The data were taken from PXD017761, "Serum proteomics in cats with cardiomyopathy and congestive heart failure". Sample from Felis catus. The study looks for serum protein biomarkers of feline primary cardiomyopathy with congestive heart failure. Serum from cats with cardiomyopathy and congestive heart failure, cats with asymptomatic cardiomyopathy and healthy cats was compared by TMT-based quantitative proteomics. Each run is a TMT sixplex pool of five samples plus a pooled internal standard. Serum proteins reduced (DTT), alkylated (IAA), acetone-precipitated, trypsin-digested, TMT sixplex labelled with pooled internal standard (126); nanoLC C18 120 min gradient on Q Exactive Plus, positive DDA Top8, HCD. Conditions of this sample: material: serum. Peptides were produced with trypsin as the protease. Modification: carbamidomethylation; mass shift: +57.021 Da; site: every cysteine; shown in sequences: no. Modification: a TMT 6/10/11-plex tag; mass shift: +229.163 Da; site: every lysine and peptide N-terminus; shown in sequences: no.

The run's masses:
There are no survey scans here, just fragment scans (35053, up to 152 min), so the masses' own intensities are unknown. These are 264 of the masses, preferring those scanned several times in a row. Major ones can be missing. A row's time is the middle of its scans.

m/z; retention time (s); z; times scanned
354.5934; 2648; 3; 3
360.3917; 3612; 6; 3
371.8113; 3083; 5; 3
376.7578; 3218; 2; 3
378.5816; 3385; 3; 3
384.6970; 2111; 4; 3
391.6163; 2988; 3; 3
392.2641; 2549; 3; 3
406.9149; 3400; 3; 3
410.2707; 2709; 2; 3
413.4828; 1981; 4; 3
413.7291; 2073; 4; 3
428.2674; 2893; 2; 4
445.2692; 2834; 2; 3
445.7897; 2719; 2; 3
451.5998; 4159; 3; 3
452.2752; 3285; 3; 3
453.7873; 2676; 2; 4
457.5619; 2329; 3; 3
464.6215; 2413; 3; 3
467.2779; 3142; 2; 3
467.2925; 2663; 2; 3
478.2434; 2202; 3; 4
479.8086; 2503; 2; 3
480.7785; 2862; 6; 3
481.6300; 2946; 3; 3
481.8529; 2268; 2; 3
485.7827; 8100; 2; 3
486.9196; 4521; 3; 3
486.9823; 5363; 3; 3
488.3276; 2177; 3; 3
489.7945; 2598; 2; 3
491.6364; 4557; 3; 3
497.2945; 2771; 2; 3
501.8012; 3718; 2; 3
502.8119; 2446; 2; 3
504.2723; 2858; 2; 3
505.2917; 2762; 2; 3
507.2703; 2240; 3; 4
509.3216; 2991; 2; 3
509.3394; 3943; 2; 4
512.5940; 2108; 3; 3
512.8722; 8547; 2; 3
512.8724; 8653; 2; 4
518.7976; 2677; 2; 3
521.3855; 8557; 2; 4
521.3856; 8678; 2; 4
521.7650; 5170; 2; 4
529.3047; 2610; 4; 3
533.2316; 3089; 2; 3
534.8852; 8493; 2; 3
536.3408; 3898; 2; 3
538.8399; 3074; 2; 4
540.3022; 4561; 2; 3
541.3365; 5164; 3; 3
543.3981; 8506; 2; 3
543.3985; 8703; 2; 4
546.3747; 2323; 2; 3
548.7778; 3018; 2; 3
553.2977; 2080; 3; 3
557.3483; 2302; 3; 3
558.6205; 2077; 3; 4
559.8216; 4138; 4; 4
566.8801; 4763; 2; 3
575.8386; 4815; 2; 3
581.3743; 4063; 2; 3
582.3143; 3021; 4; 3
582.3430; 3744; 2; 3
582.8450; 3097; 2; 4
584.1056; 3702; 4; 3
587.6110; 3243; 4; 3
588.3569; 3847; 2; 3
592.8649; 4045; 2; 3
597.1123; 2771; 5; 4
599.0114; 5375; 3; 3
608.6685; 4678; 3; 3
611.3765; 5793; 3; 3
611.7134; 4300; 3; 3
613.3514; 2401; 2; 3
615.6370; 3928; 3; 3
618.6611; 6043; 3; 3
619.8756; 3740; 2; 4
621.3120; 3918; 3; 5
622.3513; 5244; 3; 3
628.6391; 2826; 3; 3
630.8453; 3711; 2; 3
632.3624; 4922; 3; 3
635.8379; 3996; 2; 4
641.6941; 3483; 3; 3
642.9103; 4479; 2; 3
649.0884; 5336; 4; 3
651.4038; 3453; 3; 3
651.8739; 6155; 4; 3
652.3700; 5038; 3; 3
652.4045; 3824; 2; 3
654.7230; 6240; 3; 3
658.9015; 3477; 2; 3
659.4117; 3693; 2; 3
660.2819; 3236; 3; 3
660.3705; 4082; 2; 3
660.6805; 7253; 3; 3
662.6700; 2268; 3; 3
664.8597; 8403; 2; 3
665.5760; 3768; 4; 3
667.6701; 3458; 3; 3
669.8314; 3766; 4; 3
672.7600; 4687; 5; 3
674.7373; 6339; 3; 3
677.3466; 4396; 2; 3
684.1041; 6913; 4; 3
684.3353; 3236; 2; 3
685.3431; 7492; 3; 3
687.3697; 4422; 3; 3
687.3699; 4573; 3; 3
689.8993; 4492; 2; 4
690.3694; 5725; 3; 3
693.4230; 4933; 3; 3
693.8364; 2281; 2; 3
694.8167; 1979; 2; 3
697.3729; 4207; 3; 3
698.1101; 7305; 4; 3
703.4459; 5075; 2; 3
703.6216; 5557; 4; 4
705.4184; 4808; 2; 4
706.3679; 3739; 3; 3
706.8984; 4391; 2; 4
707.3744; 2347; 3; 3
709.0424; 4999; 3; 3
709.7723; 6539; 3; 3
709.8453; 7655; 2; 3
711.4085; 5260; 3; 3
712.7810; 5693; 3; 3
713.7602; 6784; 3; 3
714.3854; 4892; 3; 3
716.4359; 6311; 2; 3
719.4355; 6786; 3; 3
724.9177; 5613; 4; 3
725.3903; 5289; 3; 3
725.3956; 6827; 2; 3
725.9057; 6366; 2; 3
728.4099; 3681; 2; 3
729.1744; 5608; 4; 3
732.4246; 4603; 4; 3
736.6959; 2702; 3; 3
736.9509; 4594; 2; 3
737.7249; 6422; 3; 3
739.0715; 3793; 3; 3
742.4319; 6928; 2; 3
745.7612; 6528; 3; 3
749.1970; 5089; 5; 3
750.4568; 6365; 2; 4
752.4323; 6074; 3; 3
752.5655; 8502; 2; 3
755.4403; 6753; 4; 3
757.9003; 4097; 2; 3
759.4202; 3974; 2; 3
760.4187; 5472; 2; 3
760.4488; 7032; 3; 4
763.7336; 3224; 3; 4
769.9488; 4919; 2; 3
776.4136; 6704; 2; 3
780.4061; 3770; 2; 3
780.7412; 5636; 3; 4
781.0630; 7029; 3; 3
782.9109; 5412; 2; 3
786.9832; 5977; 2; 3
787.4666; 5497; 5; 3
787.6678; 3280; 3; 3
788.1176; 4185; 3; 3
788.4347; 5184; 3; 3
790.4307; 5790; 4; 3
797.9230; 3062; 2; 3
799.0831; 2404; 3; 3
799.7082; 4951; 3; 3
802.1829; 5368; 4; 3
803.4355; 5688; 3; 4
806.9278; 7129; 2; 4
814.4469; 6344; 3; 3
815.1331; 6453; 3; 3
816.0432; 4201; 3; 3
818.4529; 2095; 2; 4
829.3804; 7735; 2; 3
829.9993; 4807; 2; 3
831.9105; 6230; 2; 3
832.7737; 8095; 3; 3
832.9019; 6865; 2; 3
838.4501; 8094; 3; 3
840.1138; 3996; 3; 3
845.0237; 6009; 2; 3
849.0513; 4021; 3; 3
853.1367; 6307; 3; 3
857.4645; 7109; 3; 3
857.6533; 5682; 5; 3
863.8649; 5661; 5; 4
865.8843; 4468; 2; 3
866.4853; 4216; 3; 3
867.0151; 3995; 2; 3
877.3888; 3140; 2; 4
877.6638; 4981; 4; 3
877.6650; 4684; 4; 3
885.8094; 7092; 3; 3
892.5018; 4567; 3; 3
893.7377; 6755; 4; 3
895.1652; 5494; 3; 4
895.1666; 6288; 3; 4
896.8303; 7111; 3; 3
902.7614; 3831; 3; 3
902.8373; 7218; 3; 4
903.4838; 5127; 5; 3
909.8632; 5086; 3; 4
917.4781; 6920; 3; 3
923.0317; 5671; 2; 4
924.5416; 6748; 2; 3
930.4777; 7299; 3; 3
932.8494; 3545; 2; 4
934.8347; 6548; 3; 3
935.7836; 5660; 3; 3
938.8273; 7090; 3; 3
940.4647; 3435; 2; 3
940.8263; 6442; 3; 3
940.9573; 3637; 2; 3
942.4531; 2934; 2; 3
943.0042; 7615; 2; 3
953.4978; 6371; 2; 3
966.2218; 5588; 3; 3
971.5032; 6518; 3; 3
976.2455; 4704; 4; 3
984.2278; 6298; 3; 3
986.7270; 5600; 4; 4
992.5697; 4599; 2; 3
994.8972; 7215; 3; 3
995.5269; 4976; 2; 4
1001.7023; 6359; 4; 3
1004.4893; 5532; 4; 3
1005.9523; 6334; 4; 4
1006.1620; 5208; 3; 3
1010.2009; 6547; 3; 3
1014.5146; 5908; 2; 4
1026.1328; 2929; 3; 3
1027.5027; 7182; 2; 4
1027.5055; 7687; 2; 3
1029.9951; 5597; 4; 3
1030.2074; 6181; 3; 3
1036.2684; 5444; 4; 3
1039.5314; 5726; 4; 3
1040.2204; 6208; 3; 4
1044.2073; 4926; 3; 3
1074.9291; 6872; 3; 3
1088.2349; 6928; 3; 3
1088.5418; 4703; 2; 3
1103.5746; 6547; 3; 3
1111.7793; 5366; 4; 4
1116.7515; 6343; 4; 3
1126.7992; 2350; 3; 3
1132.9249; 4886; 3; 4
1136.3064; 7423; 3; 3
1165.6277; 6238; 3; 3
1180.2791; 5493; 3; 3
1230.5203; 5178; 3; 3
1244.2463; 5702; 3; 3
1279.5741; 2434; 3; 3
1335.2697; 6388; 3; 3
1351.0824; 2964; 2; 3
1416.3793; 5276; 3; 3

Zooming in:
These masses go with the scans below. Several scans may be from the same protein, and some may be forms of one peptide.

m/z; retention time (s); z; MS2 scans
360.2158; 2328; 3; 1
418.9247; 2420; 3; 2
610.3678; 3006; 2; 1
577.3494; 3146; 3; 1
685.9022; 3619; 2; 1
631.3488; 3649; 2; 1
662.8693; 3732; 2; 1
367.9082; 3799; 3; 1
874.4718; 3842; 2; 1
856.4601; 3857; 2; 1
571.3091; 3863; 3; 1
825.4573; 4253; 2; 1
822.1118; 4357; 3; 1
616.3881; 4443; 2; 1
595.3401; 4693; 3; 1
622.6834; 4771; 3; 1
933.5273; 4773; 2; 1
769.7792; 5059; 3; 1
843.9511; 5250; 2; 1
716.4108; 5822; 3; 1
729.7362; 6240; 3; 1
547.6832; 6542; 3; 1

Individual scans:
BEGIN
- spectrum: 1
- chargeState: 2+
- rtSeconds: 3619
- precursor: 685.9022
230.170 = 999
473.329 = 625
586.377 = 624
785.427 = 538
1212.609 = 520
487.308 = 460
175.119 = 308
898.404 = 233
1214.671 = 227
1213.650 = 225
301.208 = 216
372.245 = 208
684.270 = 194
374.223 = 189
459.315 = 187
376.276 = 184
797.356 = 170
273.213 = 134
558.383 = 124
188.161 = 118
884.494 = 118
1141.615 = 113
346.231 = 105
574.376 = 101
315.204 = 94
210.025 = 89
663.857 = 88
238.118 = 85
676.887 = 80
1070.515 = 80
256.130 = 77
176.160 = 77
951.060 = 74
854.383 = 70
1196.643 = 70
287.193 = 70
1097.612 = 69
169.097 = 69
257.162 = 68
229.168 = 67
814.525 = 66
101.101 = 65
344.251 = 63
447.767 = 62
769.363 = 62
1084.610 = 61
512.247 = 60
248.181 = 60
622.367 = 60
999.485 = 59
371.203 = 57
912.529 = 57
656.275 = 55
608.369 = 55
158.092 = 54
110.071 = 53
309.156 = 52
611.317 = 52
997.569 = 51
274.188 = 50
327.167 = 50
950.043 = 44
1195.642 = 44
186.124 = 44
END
Fragment assignments:
| m/z | ion |
|---|---|
| 175.119 | y1 +R |
| 274.188 | y2 +V |
| 785.427 | y8 |
| 884.494 | y9 +V |
| 997.569 | y10 +L |
| 1084.610 | y11 +S |
| 287.193 | b1 +G |
| 374.223 | b2 +S |
| 487.308 | b3 +L |
| 586.377 | b4 +V |
| 912.529 | b8 |
| 1097.612 | b10 +AN |
| 158.092 | y1-NH3 |
| 257.162 | y2-NH3 |
| 371.203 | y3-NH3 |
| 346.231 | a2 |
| 459.315 | a3 |
| 558.383 | a4 |
| 238.118 | PAS-H2O internal |
| 256.130 | PAS internal |
| 327.167 | PASA internal |
| 512.247 | PASAAN internal |
| 230.170 | whole tag |
Plausible peptides:
1. GSLVPASAANVR 0.99

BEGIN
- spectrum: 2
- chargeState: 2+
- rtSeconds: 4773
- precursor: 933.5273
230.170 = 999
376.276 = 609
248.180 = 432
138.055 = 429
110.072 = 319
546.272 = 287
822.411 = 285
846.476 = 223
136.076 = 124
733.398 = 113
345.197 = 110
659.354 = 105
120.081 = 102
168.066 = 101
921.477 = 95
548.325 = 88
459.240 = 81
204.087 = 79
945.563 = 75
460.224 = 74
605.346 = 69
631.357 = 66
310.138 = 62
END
Fragment assignments:
| m/z | ion |
|---|---|
| 376.276 | y1 +K |
| 548.325 | y3 +GD |
| 846.476 | y6 +ANI |
| 945.563 | y7 +V |
| 345.197 | b1 +D |
| 459.240 | b2 +N |
| 546.272 | b3 +S |
| 659.354 | b4 +I |
| 822.411 | b5 +Y |
| 921.477 | b6 +V |
| 631.357 | a4 |
| 136.076 | immonium Y |
| 230.170 | whole tag |
Plausible peptides:
1. DNSIYVVANIGDK 0.99

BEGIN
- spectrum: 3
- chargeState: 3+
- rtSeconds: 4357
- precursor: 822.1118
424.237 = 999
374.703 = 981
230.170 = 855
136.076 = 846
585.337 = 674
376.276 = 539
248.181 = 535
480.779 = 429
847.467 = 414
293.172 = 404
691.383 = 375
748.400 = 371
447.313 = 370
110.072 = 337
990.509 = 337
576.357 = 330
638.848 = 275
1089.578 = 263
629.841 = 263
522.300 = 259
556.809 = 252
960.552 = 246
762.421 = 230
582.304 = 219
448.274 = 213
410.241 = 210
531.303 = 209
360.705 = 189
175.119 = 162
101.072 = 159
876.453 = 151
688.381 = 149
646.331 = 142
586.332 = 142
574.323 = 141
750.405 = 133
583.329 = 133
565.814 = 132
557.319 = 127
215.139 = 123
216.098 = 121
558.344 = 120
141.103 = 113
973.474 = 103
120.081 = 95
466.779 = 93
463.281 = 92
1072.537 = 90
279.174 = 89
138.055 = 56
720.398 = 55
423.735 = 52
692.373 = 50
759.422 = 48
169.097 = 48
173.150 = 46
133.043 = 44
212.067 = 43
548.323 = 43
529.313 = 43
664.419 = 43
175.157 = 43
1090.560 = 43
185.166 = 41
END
Fragment assignments:
| m/z | ion |
|---|---|
| 376.276 | y1 +K |
| 447.313 | y2 +A |
| 576.357 | y3 +E |
| 691.383 | y4 +D |
| 762.421 | y5 +A |
| 990.509 | y7 +NN |
| 1089.578 | y8 +V |
| 448.274 | b2 +FA |
| 585.337 | b3 +H |
| 293.172 | b3 2+ |
| 748.400 | b4 +Y |
| 374.703 | b4 2+ |
| 847.467 | b5 +V |
| 424.237 | b5 2+ |
| 960.552 | b6 +I |
| 480.779 | b6 2+ |
| 531.303 | b7 2+ +T |
| 638.848 | b9 2+ +SQ |
| 688.381 | b10 2+ +V |
| 558.344 | y3-H2O |
| 973.474 | y7-NH3 |
| 522.300 | b7-H2O 2+ |
| 565.814 | b8-H2O 2+ |
| 629.841 | b9-H2O 2+ |
| 215.139 | IT internal |
| 216.098 | SQ internal |
| 101.072 | immonium Q |
| 110.072 | immonium H |
| 120.081 | immonium F |
| 136.076 | immonium Y |
| 230.170 | whole tag |
Plausible peptides:
1. FAHYVITSQVVNNADEAK 0.99

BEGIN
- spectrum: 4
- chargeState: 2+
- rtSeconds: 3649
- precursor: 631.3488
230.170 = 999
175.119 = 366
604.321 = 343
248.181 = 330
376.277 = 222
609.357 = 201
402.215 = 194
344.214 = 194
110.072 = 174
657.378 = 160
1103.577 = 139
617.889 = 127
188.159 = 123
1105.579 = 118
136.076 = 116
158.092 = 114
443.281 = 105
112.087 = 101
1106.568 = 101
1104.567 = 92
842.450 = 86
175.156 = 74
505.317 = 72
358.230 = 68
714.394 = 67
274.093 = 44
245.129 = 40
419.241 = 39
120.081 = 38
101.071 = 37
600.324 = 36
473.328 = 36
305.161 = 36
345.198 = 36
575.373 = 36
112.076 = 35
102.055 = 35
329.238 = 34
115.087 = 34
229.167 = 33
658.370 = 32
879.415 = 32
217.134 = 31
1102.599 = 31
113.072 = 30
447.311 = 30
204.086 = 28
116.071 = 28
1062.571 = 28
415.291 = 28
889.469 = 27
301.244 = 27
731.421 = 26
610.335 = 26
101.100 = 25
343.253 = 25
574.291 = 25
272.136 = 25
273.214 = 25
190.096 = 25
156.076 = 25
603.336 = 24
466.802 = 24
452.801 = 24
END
Fragment assignments:
| m/z | ion |
|---|---|
| 175.119 | y1 +R |
| 419.241 | y3 +PF |
| 604.321 | y5 +GQ |
| 344.214 | b1 +N |
| 443.281 | b2 +V |
| 657.378 | b4 +VD |
| 714.394 | b5 +G |
| 842.450 | b6 +Q |
| 158.092 | y1-NH3 |
| 305.161 | y2-NH3 |
| 402.215 | y3-NH3 |
| 415.291 | a2 |
| 101.071 | immonium Q |
| 112.087 | immonium R-NH3 |
| 120.081 | immonium F |
| 230.170 | whole tag |
Plausible peptides:
1. NVVDGQPFR via the M+1 peak 0.99

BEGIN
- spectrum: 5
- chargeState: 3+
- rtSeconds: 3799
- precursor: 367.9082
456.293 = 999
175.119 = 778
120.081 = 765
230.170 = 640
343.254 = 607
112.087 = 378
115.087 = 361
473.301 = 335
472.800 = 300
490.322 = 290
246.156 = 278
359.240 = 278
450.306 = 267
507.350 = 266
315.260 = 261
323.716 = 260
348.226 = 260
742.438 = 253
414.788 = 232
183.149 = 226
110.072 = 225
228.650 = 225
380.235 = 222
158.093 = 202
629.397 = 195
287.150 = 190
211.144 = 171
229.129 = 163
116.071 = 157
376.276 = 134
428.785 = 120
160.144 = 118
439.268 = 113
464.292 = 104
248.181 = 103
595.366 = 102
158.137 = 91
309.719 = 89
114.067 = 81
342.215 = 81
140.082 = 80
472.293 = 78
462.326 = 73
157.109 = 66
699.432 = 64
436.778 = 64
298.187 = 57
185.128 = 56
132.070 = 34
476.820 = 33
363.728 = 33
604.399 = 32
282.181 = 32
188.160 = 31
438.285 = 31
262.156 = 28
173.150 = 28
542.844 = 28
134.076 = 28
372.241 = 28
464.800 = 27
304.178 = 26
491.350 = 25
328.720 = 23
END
Fragment assignments:
| m/z | ion |
|---|---|
| 175.119 | y1 +R |
| 246.156 | y2 +A |
| 359.240 | y3 +L |
| 456.293 | y4 +P |
| 228.650 | y4 2+ |
| 380.235 | y6 2+ +FR |
| 343.254 | b1 +L |
| 490.322 | b2 +F |
| 323.716 | b3 2+ +R |
| 372.241 | b4 2+ +P |
| 428.785 | b5 2+ +L |
| 157.109 | y1-H2O |
| 158.093 | y1-NH3 |
| 229.129 | y2-NH3 |
| 342.215 | y3-NH3 |
| 438.285 | y4-H2O |
| 439.268 | y4-NH3 |
| 595.366 | y5-NH3 |
| 298.187 | y5-NH3 2+ |
| 742.438 | y6-NH3 |
| 629.397 | b3-NH3 |
| 363.728 | b4-NH3 2+ |
| 315.260 | a1 |
| 462.326 | a2 |
| 183.149 | PL-CO internal |
| 185.128 | LA internal |
| 211.144 | PL internal |
| 282.181 | PLA internal |
| 304.178 | FR internal |
| 112.087 | immonium R-NH3 |
| 120.081 | immonium F |
| 230.170 | whole tag |
Plausible peptides:
1. LFRPLAR 0.99

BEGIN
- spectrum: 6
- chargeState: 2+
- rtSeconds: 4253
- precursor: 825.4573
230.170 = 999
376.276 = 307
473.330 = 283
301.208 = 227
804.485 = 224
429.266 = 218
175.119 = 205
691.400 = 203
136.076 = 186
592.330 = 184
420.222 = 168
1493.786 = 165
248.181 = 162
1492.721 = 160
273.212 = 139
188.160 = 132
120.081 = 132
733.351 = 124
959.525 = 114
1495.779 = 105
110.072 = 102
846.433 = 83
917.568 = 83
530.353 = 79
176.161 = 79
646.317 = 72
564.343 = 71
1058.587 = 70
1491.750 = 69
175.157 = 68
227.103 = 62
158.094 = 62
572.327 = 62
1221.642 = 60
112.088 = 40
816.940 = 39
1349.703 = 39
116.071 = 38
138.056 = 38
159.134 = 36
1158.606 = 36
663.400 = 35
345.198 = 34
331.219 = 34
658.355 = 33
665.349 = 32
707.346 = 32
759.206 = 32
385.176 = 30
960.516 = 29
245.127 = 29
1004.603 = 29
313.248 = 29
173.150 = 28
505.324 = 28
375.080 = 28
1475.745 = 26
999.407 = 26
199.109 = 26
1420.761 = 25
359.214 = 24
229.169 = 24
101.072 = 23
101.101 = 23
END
Fragment assignments:
| m/z | ion |
|---|---|
| 175.119 | y1 +R |
| 420.222 | y4 +ASS |
| 646.317 | y6 +PE |
| 733.351 | y7 +S |
| 846.433 | y8 +I |
| 959.525 | y9 +L |
| 1058.587 | y10 +V |
| 1221.642 | y11 +Y |
| 1349.703 | y12 +Q |
| 301.208 | b1 +A |
| 429.266 | b2 +Q |
| 592.330 | b3 +Y |
| 691.400 | b4 +V |
| 804.485 | b5 +L |
| 917.568 | b6 +I |
| 1004.603 | b7 +S |
| 158.094 | y1-NH3 |
| 245.127 | y2-NH3 |
| 273.212 | a1 |
| 663.400 | a4 |
| 816.940 | p-NH3 2+ |
| 199.109 | PE-CO internal |
| 227.103 | PE internal |
| 385.176 | SPEA internal |
| 101.072 | immonium Q |
| 112.088 | immonium R-NH3 |
| 136.076 | immonium Y |
| 230.170 | whole tag |
Plausible peptides:
1. AQYVLISPEASSR 0.99

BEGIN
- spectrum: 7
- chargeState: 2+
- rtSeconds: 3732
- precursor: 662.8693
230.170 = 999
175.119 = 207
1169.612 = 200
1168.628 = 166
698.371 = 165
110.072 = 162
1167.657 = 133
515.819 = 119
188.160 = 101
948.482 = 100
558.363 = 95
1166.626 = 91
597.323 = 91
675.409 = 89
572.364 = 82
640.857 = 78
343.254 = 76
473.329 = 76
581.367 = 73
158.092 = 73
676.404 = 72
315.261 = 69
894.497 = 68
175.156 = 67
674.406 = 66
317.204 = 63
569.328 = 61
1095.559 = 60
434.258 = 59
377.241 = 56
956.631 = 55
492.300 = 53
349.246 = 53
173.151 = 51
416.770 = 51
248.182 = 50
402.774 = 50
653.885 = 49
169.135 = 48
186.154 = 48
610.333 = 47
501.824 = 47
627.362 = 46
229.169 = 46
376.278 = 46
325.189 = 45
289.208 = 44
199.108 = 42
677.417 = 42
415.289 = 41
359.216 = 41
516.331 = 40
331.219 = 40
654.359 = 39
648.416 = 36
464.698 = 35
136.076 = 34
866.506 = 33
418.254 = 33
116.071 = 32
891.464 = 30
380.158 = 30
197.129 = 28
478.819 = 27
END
Fragment assignments:
| m/z | ion |
|---|---|
| 175.119 | y1 +R |
| 627.362 | y5 |
| 891.464 | y7 +YT |
| 948.482 | y8 +G |
| 377.241 | b1 +F |
| 434.258 | b2 +G |
| 597.323 | b3 +Y |
| 698.371 | b4 +T |
| 894.497 | b6 +PV |
| 158.092 | y1-NH3 |
| 610.333 | y5-NH3 |
| 349.246 | a1 |
| 569.328 | a3 |
| 654.359 | p-NH3 2+ |
| 325.189 | PVQ internal |
| 136.076 | immonium Y |
| 230.170 | whole tag |
Plausible peptides:
1. FGYTPVQQR 0.90

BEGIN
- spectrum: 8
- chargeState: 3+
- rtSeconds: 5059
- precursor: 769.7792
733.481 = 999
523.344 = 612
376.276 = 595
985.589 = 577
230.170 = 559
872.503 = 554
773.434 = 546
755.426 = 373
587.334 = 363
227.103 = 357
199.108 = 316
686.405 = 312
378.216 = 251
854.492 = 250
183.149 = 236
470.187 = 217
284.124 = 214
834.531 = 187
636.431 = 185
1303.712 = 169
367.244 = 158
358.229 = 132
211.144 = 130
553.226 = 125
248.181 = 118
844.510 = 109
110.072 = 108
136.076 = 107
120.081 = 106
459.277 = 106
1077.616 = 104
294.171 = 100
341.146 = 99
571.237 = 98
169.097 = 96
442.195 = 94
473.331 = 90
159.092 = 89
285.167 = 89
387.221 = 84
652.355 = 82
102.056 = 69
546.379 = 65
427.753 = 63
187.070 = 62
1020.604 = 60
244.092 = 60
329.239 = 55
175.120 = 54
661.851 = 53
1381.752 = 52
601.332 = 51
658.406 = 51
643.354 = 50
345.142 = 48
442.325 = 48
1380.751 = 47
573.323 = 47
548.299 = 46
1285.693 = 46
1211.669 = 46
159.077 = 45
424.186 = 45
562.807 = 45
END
Fragment assignments:
| m/z | ion |
|---|---|
| 376.276 | y1 +K |
| 358.229 | b1 +Q |
| 587.334 | b3 +QT |
| 686.405 | b4 +V |
| 658.406 | a4 |
| 230.170 | whole tag |
Plausible peptides:
1. QQTVDTSVDGVTIRSLK via the M+2 peak 0.65

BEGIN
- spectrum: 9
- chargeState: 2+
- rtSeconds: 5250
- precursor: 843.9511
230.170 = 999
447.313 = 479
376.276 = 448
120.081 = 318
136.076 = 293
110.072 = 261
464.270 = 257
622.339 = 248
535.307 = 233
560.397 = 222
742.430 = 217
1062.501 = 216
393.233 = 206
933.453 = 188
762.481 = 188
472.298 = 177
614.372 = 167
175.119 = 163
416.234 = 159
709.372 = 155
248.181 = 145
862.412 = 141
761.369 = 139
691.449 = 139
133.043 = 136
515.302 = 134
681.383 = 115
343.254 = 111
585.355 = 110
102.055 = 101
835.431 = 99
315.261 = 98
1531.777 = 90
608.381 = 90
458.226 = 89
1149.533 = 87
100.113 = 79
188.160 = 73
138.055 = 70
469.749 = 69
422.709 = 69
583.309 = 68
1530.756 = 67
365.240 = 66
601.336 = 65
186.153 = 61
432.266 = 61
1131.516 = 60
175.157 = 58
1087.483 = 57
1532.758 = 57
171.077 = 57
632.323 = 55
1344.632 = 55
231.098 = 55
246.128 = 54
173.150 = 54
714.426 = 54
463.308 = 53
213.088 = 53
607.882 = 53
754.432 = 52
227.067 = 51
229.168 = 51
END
Fragment assignments:
| m/z | ion |
|---|---|
| 175.119 | y1 +R |
| 1344.632 | y12 |
| 343.254 | b1 +L |
| 472.298 | b2 +E |
| 601.336 | b3 +E |
| 835.431 | b5 +FS |
| 315.261 | a1 |
| 102.055 | immonium E |
| 120.081 | immonium F |
| 230.170 | whole tag |
Plausible peptides:
1. LEEFSLSGTFATR 0.90
Probable co-eluting peptide: IECETAESTEDCIAMIAK (3+), giving y1 376.276, y2 447.313, y3 560.397, b3 632.323, b4 761.369, b5 862.412, b6 933.453

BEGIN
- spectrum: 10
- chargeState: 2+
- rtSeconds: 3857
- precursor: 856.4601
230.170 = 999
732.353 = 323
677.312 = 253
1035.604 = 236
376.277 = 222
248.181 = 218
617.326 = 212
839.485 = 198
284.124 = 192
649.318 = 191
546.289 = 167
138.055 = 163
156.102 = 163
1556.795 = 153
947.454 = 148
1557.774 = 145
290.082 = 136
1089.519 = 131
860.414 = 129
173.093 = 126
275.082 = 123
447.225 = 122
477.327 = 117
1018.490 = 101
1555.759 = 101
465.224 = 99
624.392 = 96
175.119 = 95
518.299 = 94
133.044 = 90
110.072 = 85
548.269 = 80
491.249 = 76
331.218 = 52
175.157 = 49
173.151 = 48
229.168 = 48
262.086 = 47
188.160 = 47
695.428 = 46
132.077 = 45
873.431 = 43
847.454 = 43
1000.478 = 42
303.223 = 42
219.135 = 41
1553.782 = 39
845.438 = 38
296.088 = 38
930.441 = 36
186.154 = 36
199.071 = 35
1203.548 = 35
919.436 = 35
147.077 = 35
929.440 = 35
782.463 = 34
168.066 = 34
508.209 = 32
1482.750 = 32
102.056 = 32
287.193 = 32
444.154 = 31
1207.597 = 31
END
Fragment assignments:
| m/z | ion |
|---|---|
| 376.277 | y1 +K |
| 477.327 | y2 +T |
| 624.392 | y3 +F |
| 695.428 | y4 +A |
| 782.463 | y5 +S |
| 839.485 | y6 +G |
| 1035.604 | y8 +PV |
| 518.299 | y8 2+ |
| 331.218 | b1 +T |
| 491.249 | b2 +C |
| 548.269 | b3 +G |
| 677.312 | b4 +E |
| 873.431 | b6 +PV |
| 303.223 | a1 |
| 649.318 | a4 |
| 845.438 | a6 |
| 847.454 | p-H2O 2+ |
| 284.124 | GEP internal |
| 444.154 | CGEP internal |
| 102.056 | immonium E |
| 133.044 | immonium C(cam) |
| 230.170 | whole tag |
Plausible peptides:
1. TCGEPVGSAFTK 0.99

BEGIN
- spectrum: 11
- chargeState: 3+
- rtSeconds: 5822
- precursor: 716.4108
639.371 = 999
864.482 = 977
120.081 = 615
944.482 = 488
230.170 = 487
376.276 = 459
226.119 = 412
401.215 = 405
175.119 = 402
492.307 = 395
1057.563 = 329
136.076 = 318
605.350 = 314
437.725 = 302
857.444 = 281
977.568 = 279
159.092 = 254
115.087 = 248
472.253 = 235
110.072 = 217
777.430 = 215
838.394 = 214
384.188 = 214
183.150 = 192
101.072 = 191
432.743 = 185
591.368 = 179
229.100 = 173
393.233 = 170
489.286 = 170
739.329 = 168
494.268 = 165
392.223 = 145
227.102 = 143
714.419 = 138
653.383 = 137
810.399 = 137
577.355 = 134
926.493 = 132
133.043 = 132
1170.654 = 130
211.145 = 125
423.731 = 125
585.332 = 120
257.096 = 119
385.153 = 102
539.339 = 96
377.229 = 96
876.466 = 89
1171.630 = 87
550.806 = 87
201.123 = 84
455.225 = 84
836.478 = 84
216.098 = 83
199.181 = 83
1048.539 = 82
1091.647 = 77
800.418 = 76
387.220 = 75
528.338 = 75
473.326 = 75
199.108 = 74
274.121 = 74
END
Fragment assignments:
| m/z | ion |
|---|---|
| 175.119 | y1 +R |
| 401.215 | y3 +PE |
| 472.253 | y4 +A |
| 585.332 | y5 +L |
| 800.418 | y7 +SQ |
| 857.444 | y8 +G |
| 944.482 | y9 +S |
| 1057.563 | y10 +L |
| 1170.654 | y11 +I |
| 393.233 | b1 +Y |
| 492.307 | b2 +V |
| 639.371 | b3 +F |
| 864.482 | b5 +PQ |
| 977.568 | b6 +I |
| 384.188 | y3-NH3 |
| 455.225 | y4-NH3 |
| 199.108 | PE-CO internal |
| 201.123 | LS internal |
| 216.098 | SQ internal |
| 226.119 | PQ internal |
| 227.102 | PE internal |
| 101.072 | immonium Q |
| 120.081 | immonium F |
| 136.076 | immonium Y |
| 230.170 | whole tag |
Plausible peptides:
1. YVFPQIILSGSQLAPER 0.99
Probable co-eluting peptide: DFLPSSVTFSWNYK (3+), giving y1 376.276, y2 539.339, b3 605.350, y3 653.383, b6 876.466, y5 926.493

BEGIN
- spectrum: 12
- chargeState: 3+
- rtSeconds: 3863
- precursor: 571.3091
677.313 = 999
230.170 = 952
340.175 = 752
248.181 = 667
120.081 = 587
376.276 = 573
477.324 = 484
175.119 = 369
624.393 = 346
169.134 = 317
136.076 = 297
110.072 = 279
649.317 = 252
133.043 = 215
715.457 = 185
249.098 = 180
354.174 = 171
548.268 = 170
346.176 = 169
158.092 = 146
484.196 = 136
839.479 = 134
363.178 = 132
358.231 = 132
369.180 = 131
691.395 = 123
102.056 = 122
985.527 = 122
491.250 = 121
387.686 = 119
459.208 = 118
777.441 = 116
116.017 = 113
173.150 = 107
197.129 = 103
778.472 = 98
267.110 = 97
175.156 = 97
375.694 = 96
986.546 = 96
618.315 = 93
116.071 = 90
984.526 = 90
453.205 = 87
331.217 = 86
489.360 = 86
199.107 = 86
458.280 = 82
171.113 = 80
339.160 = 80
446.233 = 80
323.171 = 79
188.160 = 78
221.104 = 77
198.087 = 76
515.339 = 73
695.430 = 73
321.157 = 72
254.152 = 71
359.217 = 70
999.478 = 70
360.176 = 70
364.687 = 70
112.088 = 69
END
Same neutral mass as scan 10, at another charge and at about the same time. The peaks in common include scan 10's b2, b3, b4, y1, y2, y3, y4 and y6.
Fragment assignments:
| m/z | ion |
|---|---|
| 376.276 | y1 +K |
| 477.324 | y2 +T |
| 624.393 | y3 +F |
| 695.430 | y4 +A |
| 839.479 | y6 +GS |
| 331.217 | b1 +T |
| 491.250 | b2 +C |
| 548.268 | b3 +G |
| 677.313 | b4 +E |
| 999.478 | b8-H2O |
| 649.317 | a4 |
| 254.152 | PVG internal |
| 102.056 | immonium E |
| 120.081 | immonium F |
| 133.043 | immonium C(cam) |
| 230.170 | whole tag |
Plausible peptides:
1. TCGEPVGSAFTK 0.99

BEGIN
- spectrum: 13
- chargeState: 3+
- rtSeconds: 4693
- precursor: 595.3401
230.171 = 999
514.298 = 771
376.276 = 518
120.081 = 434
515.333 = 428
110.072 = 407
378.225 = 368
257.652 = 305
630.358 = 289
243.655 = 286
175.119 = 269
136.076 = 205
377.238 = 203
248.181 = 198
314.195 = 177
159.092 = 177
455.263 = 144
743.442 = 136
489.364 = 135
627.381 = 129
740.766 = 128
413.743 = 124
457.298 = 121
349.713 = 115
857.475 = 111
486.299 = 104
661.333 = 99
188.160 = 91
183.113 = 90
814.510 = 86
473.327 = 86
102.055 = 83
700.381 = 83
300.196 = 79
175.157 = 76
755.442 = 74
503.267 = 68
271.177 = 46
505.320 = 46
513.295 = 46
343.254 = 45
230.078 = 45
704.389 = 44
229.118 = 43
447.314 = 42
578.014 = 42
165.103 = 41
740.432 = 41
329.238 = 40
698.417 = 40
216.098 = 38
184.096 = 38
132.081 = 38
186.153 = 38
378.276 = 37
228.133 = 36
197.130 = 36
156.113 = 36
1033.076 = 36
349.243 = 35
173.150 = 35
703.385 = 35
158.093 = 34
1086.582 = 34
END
Fragment assignments:
| m/z | ion |
|---|---|
| 175.119 | y1 +R |
| 515.333 | y5 |
| 630.358 | y6 +N(+0.98) |
| 743.442 | y7 +L |
| 857.475 | y8 +N |
| 1086.582 | y11 +GAT |
| 704.389 | y14 2+ +HLA |
| 377.238 | b1 +F |
| 514.298 | b2 +H |
| 257.652 | b2 2+ |
| 627.381 | b3 +L |
| 314.195 | b3 2+ |
| 698.417 | b4 +A |
| 349.713 | b4 2+ |
| 755.442 | b5 +G |
| 378.225 | b5 2+ |
| 413.743 | b6 2+ +A |
| 158.093 | y1-NH3 |
| 271.177 | y2-NH3 |
| 455.263 | b7-H2O 2+ |
| 349.243 | a1 |
| 486.299 | a2 |
| 216.098 | TN internal |
| 228.133 | NL internal |
| 229.118 | LN(+0.98) internal |
| 230.078 | N(+0.98)GG internal |
| 110.072 | immonium H |
| 120.081 | immonium F |
| 230.171 | whole tag |
Plausible peptides:
1. FHLAGATNLN(+0.98)GGLLR 0.99

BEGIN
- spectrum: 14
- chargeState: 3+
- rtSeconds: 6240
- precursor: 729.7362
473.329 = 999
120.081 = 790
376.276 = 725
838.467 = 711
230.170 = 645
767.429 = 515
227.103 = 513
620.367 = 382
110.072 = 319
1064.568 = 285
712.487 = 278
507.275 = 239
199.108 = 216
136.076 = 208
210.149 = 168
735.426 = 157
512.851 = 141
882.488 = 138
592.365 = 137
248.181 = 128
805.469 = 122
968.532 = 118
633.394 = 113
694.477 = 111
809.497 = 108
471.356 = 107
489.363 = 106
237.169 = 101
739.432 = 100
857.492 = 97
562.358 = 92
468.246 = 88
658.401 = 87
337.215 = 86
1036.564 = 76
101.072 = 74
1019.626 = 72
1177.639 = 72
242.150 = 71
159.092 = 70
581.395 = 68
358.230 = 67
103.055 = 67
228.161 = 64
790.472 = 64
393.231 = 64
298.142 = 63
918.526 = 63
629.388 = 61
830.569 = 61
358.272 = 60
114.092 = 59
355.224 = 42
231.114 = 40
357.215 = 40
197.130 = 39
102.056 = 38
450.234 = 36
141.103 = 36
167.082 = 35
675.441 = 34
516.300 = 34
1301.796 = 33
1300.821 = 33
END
Fragment assignments:
| m/z | ion |
|---|---|
| 376.276 | y1 +K |
| 473.329 | y2 +P |
| 237.169 | y2 2+ |
| 735.426 | y4 +DF |
| 882.488 | y5 +F |
| 393.231 | b1 +Y |
| 507.275 | b2 +N |
| 620.367 | b3 +L |
| 767.429 | b4 +F |
| 838.467 | b5 +A |
| 1064.568 | b7 +PE |
| 1177.639 | b8 +I |
| 592.365 | a3 |
| 739.432 | a4 |
| 1036.564 | a7 |
| 199.108 | PE-CO internal |
| 227.103 | PE internal |
| 242.150 | IQ internal |
| 298.142 | APE internal |
| 468.246 | PEIQ internal |
| 101.072 | immonium Q |
| 102.056 | immonium E |
| 120.081 | immonium F |
| 136.076 | immonium Y |
| 230.170 | whole tag |
Plausible peptides:
1. YNLFAPEIQFDFPK 0.99

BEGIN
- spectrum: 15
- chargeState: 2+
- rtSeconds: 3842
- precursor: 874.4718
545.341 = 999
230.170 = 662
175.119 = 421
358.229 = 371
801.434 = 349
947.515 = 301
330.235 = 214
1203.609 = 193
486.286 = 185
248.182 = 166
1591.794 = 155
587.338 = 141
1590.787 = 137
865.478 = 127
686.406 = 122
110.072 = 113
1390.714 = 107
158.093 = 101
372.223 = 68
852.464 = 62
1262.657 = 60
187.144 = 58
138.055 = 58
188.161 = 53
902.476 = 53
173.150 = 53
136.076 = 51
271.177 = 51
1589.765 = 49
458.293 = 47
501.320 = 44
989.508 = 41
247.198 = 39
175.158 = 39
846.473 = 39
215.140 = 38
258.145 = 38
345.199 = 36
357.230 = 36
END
Fragment assignments:
| m/z | ion |
|---|---|
| 175.119 | y1 +R |
| 545.341 | y5 |
| 846.473 | y8 +SVD |
| 947.515 | y9 +T |
| 1262.657 | y12 +TVD |
| 1390.714 | y13 +Q |
| 358.229 | b1 +Q |
| 486.286 | b2 +Q |
| 587.338 | b3 +T |
| 686.406 | b4 +V |
| 801.434 | b5 +D |
| 902.476 | b6 +T |
| 989.508 | b7 +S |
| 1203.609 | b9 +VD |
| 158.093 | y1-NH3 |
| 271.177 | y2-NH3 |
| 372.223 | y3-NH3 |
| 330.235 | a1 |
| 458.293 | a2 |
| 865.478 | p-H2O 2+ |
| 187.144 | TI-CO internal |
| 215.140 | TI internal |
| 258.145 | GVT internal |
| 230.170 | whole tag |
Plausible peptides:
1. QQTVDTSVDGVTIR 0.99

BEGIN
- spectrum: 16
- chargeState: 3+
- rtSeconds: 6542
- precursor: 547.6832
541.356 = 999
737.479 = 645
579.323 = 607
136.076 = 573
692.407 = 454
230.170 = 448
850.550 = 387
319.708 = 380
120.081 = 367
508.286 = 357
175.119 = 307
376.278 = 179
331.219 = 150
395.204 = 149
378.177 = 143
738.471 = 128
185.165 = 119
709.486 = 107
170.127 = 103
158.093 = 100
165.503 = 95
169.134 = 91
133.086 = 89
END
Fragment assignments:
| m/z | ion |
|---|---|
| 175.119 | y1 +R |
| 395.204 | y3 +YG |
| 508.286 | y4 +L |
| 579.323 | y5 +A |
| 692.407 | y6 +L |
| 331.219 | b1 +T |
| 541.356 | b3 +PL |
| 737.479 | b5 +PV |
| 850.550 | b6 +L |
| 158.093 | y1-NH3 |
| 378.177 | y3-NH3 |
| 709.486 | a5 |
| 136.076 | immonium Y |
| 230.170 | whole tag |
Plausible peptides:
1. TPLPVLVLALYGR 0.99

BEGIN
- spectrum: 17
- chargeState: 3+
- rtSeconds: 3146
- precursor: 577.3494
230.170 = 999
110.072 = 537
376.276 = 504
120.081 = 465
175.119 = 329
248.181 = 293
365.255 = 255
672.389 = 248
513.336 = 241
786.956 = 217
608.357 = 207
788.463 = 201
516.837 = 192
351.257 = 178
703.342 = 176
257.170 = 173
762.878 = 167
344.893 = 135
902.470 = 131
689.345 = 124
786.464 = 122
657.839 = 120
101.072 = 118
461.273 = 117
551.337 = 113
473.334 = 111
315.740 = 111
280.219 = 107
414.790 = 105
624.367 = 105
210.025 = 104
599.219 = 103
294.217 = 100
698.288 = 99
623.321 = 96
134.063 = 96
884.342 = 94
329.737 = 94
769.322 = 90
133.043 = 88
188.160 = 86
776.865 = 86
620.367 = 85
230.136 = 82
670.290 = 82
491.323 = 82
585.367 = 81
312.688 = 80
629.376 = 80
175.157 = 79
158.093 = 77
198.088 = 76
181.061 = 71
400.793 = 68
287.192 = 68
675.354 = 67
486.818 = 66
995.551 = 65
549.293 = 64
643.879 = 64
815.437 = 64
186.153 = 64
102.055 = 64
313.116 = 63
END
Fragment assignments:
| m/z | ion |
|---|---|
| 175.119 | y1 +R |
| 629.376 | y6 |
| 815.437 | y8 +GE |
| 902.470 | y9 +S |
| 294.217 | b1 2+ +K |
| 329.737 | b2 2+ +A |
| 365.255 | b3 2+ +A |
| 414.790 | b4 2+ +V |
| 486.818 | b6 2+ +SG |
| 551.337 | b7 2+ +E |
| 608.357 | b8 2+ +N |
| 643.879 | b9 2+ +A |
| 672.389 | b10 2+ +G |
| 158.093 | y1-NH3 |
| 102.055 | immonium E |
| 230.170 | whole tag |
Plausible peptides:
1. KAAVSGENAGLVR 0.99

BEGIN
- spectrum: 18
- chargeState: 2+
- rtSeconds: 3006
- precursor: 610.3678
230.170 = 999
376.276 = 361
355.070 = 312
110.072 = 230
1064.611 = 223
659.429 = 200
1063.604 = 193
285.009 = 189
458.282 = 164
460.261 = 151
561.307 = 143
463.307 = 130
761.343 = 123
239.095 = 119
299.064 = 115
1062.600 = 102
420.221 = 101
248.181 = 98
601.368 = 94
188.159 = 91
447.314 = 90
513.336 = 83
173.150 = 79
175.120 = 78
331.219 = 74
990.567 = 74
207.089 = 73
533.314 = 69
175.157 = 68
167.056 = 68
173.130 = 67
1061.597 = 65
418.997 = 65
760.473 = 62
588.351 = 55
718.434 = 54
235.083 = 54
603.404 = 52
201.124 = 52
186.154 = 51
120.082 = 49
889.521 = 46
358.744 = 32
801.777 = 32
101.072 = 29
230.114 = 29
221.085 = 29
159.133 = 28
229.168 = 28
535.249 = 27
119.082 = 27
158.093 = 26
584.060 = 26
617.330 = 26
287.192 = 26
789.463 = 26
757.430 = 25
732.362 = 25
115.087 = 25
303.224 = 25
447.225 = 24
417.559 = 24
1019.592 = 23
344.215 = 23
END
Fragment assignments:
| m/z | ion |
|---|---|
| 376.276 | y1 +K |
| 463.307 | y2 +S |
| 659.429 | y4 +PV |
| 760.473 | y5 +T |
| 889.521 | y6 +E |
| 331.219 | b1 +T |
| 460.261 | b2 +E |
| 561.307 | b3 +T |
| 757.430 | b5 +PV |
| 303.224 | a1 |
| 533.314 | a3 |
| 601.368 | p-H2O 2+ |
| 230.170 | whole tag |
Plausible peptides:
1. TETPVSK 0.75

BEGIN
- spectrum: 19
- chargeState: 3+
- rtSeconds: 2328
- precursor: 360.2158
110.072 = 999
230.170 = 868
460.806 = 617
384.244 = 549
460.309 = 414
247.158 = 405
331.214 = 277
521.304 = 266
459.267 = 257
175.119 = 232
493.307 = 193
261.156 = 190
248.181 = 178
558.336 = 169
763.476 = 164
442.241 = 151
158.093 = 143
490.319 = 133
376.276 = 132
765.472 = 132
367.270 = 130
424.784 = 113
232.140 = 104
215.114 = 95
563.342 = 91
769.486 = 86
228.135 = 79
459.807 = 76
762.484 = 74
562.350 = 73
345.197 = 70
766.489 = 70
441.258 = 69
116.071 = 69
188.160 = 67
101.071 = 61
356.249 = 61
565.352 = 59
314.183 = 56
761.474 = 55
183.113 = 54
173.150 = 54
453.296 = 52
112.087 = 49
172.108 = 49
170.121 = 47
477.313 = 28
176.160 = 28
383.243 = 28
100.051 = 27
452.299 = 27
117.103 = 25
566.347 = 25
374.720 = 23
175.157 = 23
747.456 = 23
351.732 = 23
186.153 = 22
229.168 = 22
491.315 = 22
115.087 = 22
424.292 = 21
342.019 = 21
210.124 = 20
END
Fragment assignments:
| m/z | ion |
|---|---|
| 175.119 | y1 +R |
| 232.140 | y2 +G |
| 459.267 | y4 +QV |
| 558.336 | y5 +V |
| 384.244 | b2 +PG |
| 521.304 | b3 +H |
| 261.156 | b3 2+ |
| 374.720 | b5 2+ +VQ |
| 158.093 | y1-NH3 |
| 215.114 | y2-NH3 |
| 314.183 | y3-NH3 |
| 441.258 | y4-H2O |
| 442.241 | y4-NH3 |
| 356.249 | a2 |
| 493.307 | a3 |
| 228.135 | VQ internal |
| 101.071 | immonium Q |
| 110.072 | immonium H |
| 112.087 | immonium R-NH3 |
| 230.170 | whole tag |
Plausible peptides:
1. PGHVQVGR 0.99

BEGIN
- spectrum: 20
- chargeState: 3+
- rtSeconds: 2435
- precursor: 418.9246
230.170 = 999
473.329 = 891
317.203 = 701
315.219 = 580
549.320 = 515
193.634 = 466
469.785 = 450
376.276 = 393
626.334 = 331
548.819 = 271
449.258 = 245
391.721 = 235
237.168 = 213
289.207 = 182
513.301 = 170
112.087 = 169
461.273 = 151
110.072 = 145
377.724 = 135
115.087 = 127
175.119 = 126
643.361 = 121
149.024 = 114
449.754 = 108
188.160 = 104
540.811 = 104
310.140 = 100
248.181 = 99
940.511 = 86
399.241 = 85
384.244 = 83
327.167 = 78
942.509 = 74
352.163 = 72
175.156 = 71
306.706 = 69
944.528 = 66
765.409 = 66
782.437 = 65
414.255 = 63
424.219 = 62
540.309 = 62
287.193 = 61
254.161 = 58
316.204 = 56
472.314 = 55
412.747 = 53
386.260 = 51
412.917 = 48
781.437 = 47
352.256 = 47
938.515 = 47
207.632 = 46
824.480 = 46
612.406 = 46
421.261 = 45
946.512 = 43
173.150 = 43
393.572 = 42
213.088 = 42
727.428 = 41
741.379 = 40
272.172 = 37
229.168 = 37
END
Fragment assignments:
| m/z | ion |
|---|---|
| 376.276 | y1 +K |
| 473.329 | y2 +P |
| 237.168 | y2 2+ |
| 315.219 | y3 2+ +R |
| 421.261 | y5 2+ +PD |
| 469.785 | y6 2+ +P |
| 317.203 | b1 +S |
| 414.255 | b2 +P |
| 626.334 | b4 +PD |
| 782.437 | b5 +R |
| 391.721 | b5 2+ |
| 612.406 | y3-NH3 |
| 306.706 | y3-NH3 2+ |
| 727.428 | y4-NH3 |
| 824.480 | y5-NH3 |
| 412.747 | y5-NH3 2+ |
| 461.273 | y6-NH3 2+ |
| 765.409 | b5-NH3 |
| 289.207 | a1 |
| 386.260 | a2 |
| 412.917 | p-H2O 3+ |
| 213.088 | PD internal |
| 254.161 | RP internal |
| 310.140 | PPD internal |
| 112.087 | immonium R-NH3 |
| 230.170 | whole tag |
Plausible peptides:
1. SPPDRPK 0.95

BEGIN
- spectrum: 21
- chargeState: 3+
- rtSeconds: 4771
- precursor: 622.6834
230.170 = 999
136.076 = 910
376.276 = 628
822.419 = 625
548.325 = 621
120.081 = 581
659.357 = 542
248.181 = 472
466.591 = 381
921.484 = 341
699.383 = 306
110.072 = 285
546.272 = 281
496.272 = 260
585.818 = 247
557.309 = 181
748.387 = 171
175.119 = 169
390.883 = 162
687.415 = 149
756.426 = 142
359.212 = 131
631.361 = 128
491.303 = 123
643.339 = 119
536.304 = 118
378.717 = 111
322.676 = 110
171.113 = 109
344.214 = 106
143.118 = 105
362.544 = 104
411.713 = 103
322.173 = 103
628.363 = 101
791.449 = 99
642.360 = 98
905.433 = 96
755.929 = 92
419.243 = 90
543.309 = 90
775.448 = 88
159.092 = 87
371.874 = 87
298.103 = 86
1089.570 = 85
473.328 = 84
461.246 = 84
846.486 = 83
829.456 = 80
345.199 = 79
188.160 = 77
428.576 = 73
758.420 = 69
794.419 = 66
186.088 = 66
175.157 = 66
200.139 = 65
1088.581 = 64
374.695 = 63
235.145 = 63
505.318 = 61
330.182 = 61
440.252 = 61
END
The same neutral mass as scan 2, at another charge and at about the same time. Recurring here: that scan's b1, b3, b4, b5, b6, y1, y3 and y6.
Fragment assignments:
| m/z | ion |
|---|---|
| 376.276 | y1 +K |
| 491.303 | y2 +D |
| 548.325 | y3 +G |
| 775.448 | y5 +NI |
| 846.486 | y6 +A |
| 345.199 | b1 +D |
| 546.272 | b3 +NS |
| 659.357 | b4 +I |
| 822.419 | b5 +Y |
| 921.484 | b6 +V |
| 758.420 | y5-NH3 |
| 829.456 | y6-NH3 |
| 631.361 | a4 |
| 794.419 | a5 |
| 136.076 | immonium Y |
| 230.170 | whole tag |
Plausible peptides:
1. DNSIYVVANIGDK 0.99

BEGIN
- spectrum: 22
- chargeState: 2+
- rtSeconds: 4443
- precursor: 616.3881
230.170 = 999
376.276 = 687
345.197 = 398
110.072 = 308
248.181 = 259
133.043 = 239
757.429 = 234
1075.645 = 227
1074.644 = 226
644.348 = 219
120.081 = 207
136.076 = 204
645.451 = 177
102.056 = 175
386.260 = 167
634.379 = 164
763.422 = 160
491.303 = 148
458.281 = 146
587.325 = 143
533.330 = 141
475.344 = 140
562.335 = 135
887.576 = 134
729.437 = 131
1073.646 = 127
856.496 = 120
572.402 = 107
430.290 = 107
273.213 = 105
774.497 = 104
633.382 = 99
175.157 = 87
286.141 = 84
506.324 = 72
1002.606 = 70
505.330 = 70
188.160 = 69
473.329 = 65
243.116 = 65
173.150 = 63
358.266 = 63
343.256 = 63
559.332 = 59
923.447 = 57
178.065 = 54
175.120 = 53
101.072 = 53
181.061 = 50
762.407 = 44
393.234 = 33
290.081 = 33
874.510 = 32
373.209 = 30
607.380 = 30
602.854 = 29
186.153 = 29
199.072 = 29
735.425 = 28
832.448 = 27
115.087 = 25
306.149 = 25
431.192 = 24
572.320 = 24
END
Fragment assignments:
| m/z | ion |
|---|---|
| 376.276 | y1 +K |
| 475.344 | y2 +V |
| 645.451 | y4 +GL |
| 774.497 | y5 +E |
| 887.576 | y6 +L |
| 345.197 | b1 +D |
| 458.281 | b2 +L |
| 587.325 | b3 +E |
| 644.348 | b4 +G |
| 757.429 | b5 +L |
| 856.496 | b6 +V |
| 358.266 | y1-H2O |
| 430.290 | a2 |
| 559.332 | a3 |
| 729.437 | a5 |
| 607.380 | p-H2O 2+ |
| 102.056 | immonium E |
| 230.170 | whole tag |
Plausible peptides:
1. DLEGLVK 0.85

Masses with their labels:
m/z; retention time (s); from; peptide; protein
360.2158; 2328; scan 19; PGHVQVGR; GPLD1
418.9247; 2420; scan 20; SPPDRPK; ITIH1
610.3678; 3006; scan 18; TETPVSK (uncertain); VNN1, if the peptide is right
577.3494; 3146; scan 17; KAAVSGENAGLVR; ITIH1
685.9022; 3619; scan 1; GSLVPASAANVR; ITIH1
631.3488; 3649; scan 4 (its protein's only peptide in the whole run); NVVDGQPFR via the M+1 peak; AMY2B (rests on one peptide)
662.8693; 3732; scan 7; FGYTPVQQR; VNN1
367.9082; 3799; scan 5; LFRPLAR; CPN2
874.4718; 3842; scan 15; QQTVDTSVDGVTIR; ITIH1
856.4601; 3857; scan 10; TCGEPVGSAFTK; VNN1
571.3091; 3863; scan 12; TCGEPVGSAFTK; VNN1
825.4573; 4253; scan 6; AQYVLISPEASSR; GPLD1
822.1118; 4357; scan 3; FAHYVITSQVVNNADEAK; ITIH1
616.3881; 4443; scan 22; DLEGLVK; CPN2
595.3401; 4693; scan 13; FHLAGATNLN(+0.98)GGLLR; ITIH1
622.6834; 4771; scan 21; DNSIYVVANIGDK; VNN1
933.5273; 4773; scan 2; DNSIYVVANIGDK; VNN1
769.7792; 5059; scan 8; QQTVDTSVDGVTIRSLK via the M+2 peak (uncertain); ITIH1, if the peptide is right
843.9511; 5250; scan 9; LEEFSLSGTFATR; VNN1
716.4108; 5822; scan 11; YVFPQIILSGSQLAPER; VNN1
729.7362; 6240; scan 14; YNLFAPEIQFDFPK; VNN1
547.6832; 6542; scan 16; TPLPVLVLALYGR; VNN1

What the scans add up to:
- Scans 1, 3, 13, 15, 17 and 20: 6 peptides of Inter-alpha-trypsin inhibitor heavy chain H1 (ITIH1, A0ABI8AD18). These scans cover residues 29-35, 40-53, 65-82, 124-136, 341-352 and 361-375 of its 910 residues. Scan 8 may belong here too.
- Scans 2, 7, 9, 10, 11, 12, 14, 16 and 21: 7 peptides of CN hydrolase domain-containing protein (VNN1, A0ABI7XBF9). These scans cover residues 153-161, 168-180, 217-230, 452-493 and 509-521 of its 538 residues. Scan 18 may belong here too.
- Scans 5 and 22: 2 peptides of Carboxypeptidase N subunit 2 (CPN2, A0ABI7ZCT4). These scans cover residues 178-184 and 349-355 of its 561 residues.
- Scans 6 and 19: 2 peptides of Phosphatidylinositol-glycan-specific phospholipase D (GPLD1, A0ABI7ZE68). These scans cover residues 407-414 and 786-798 of its 839 residues.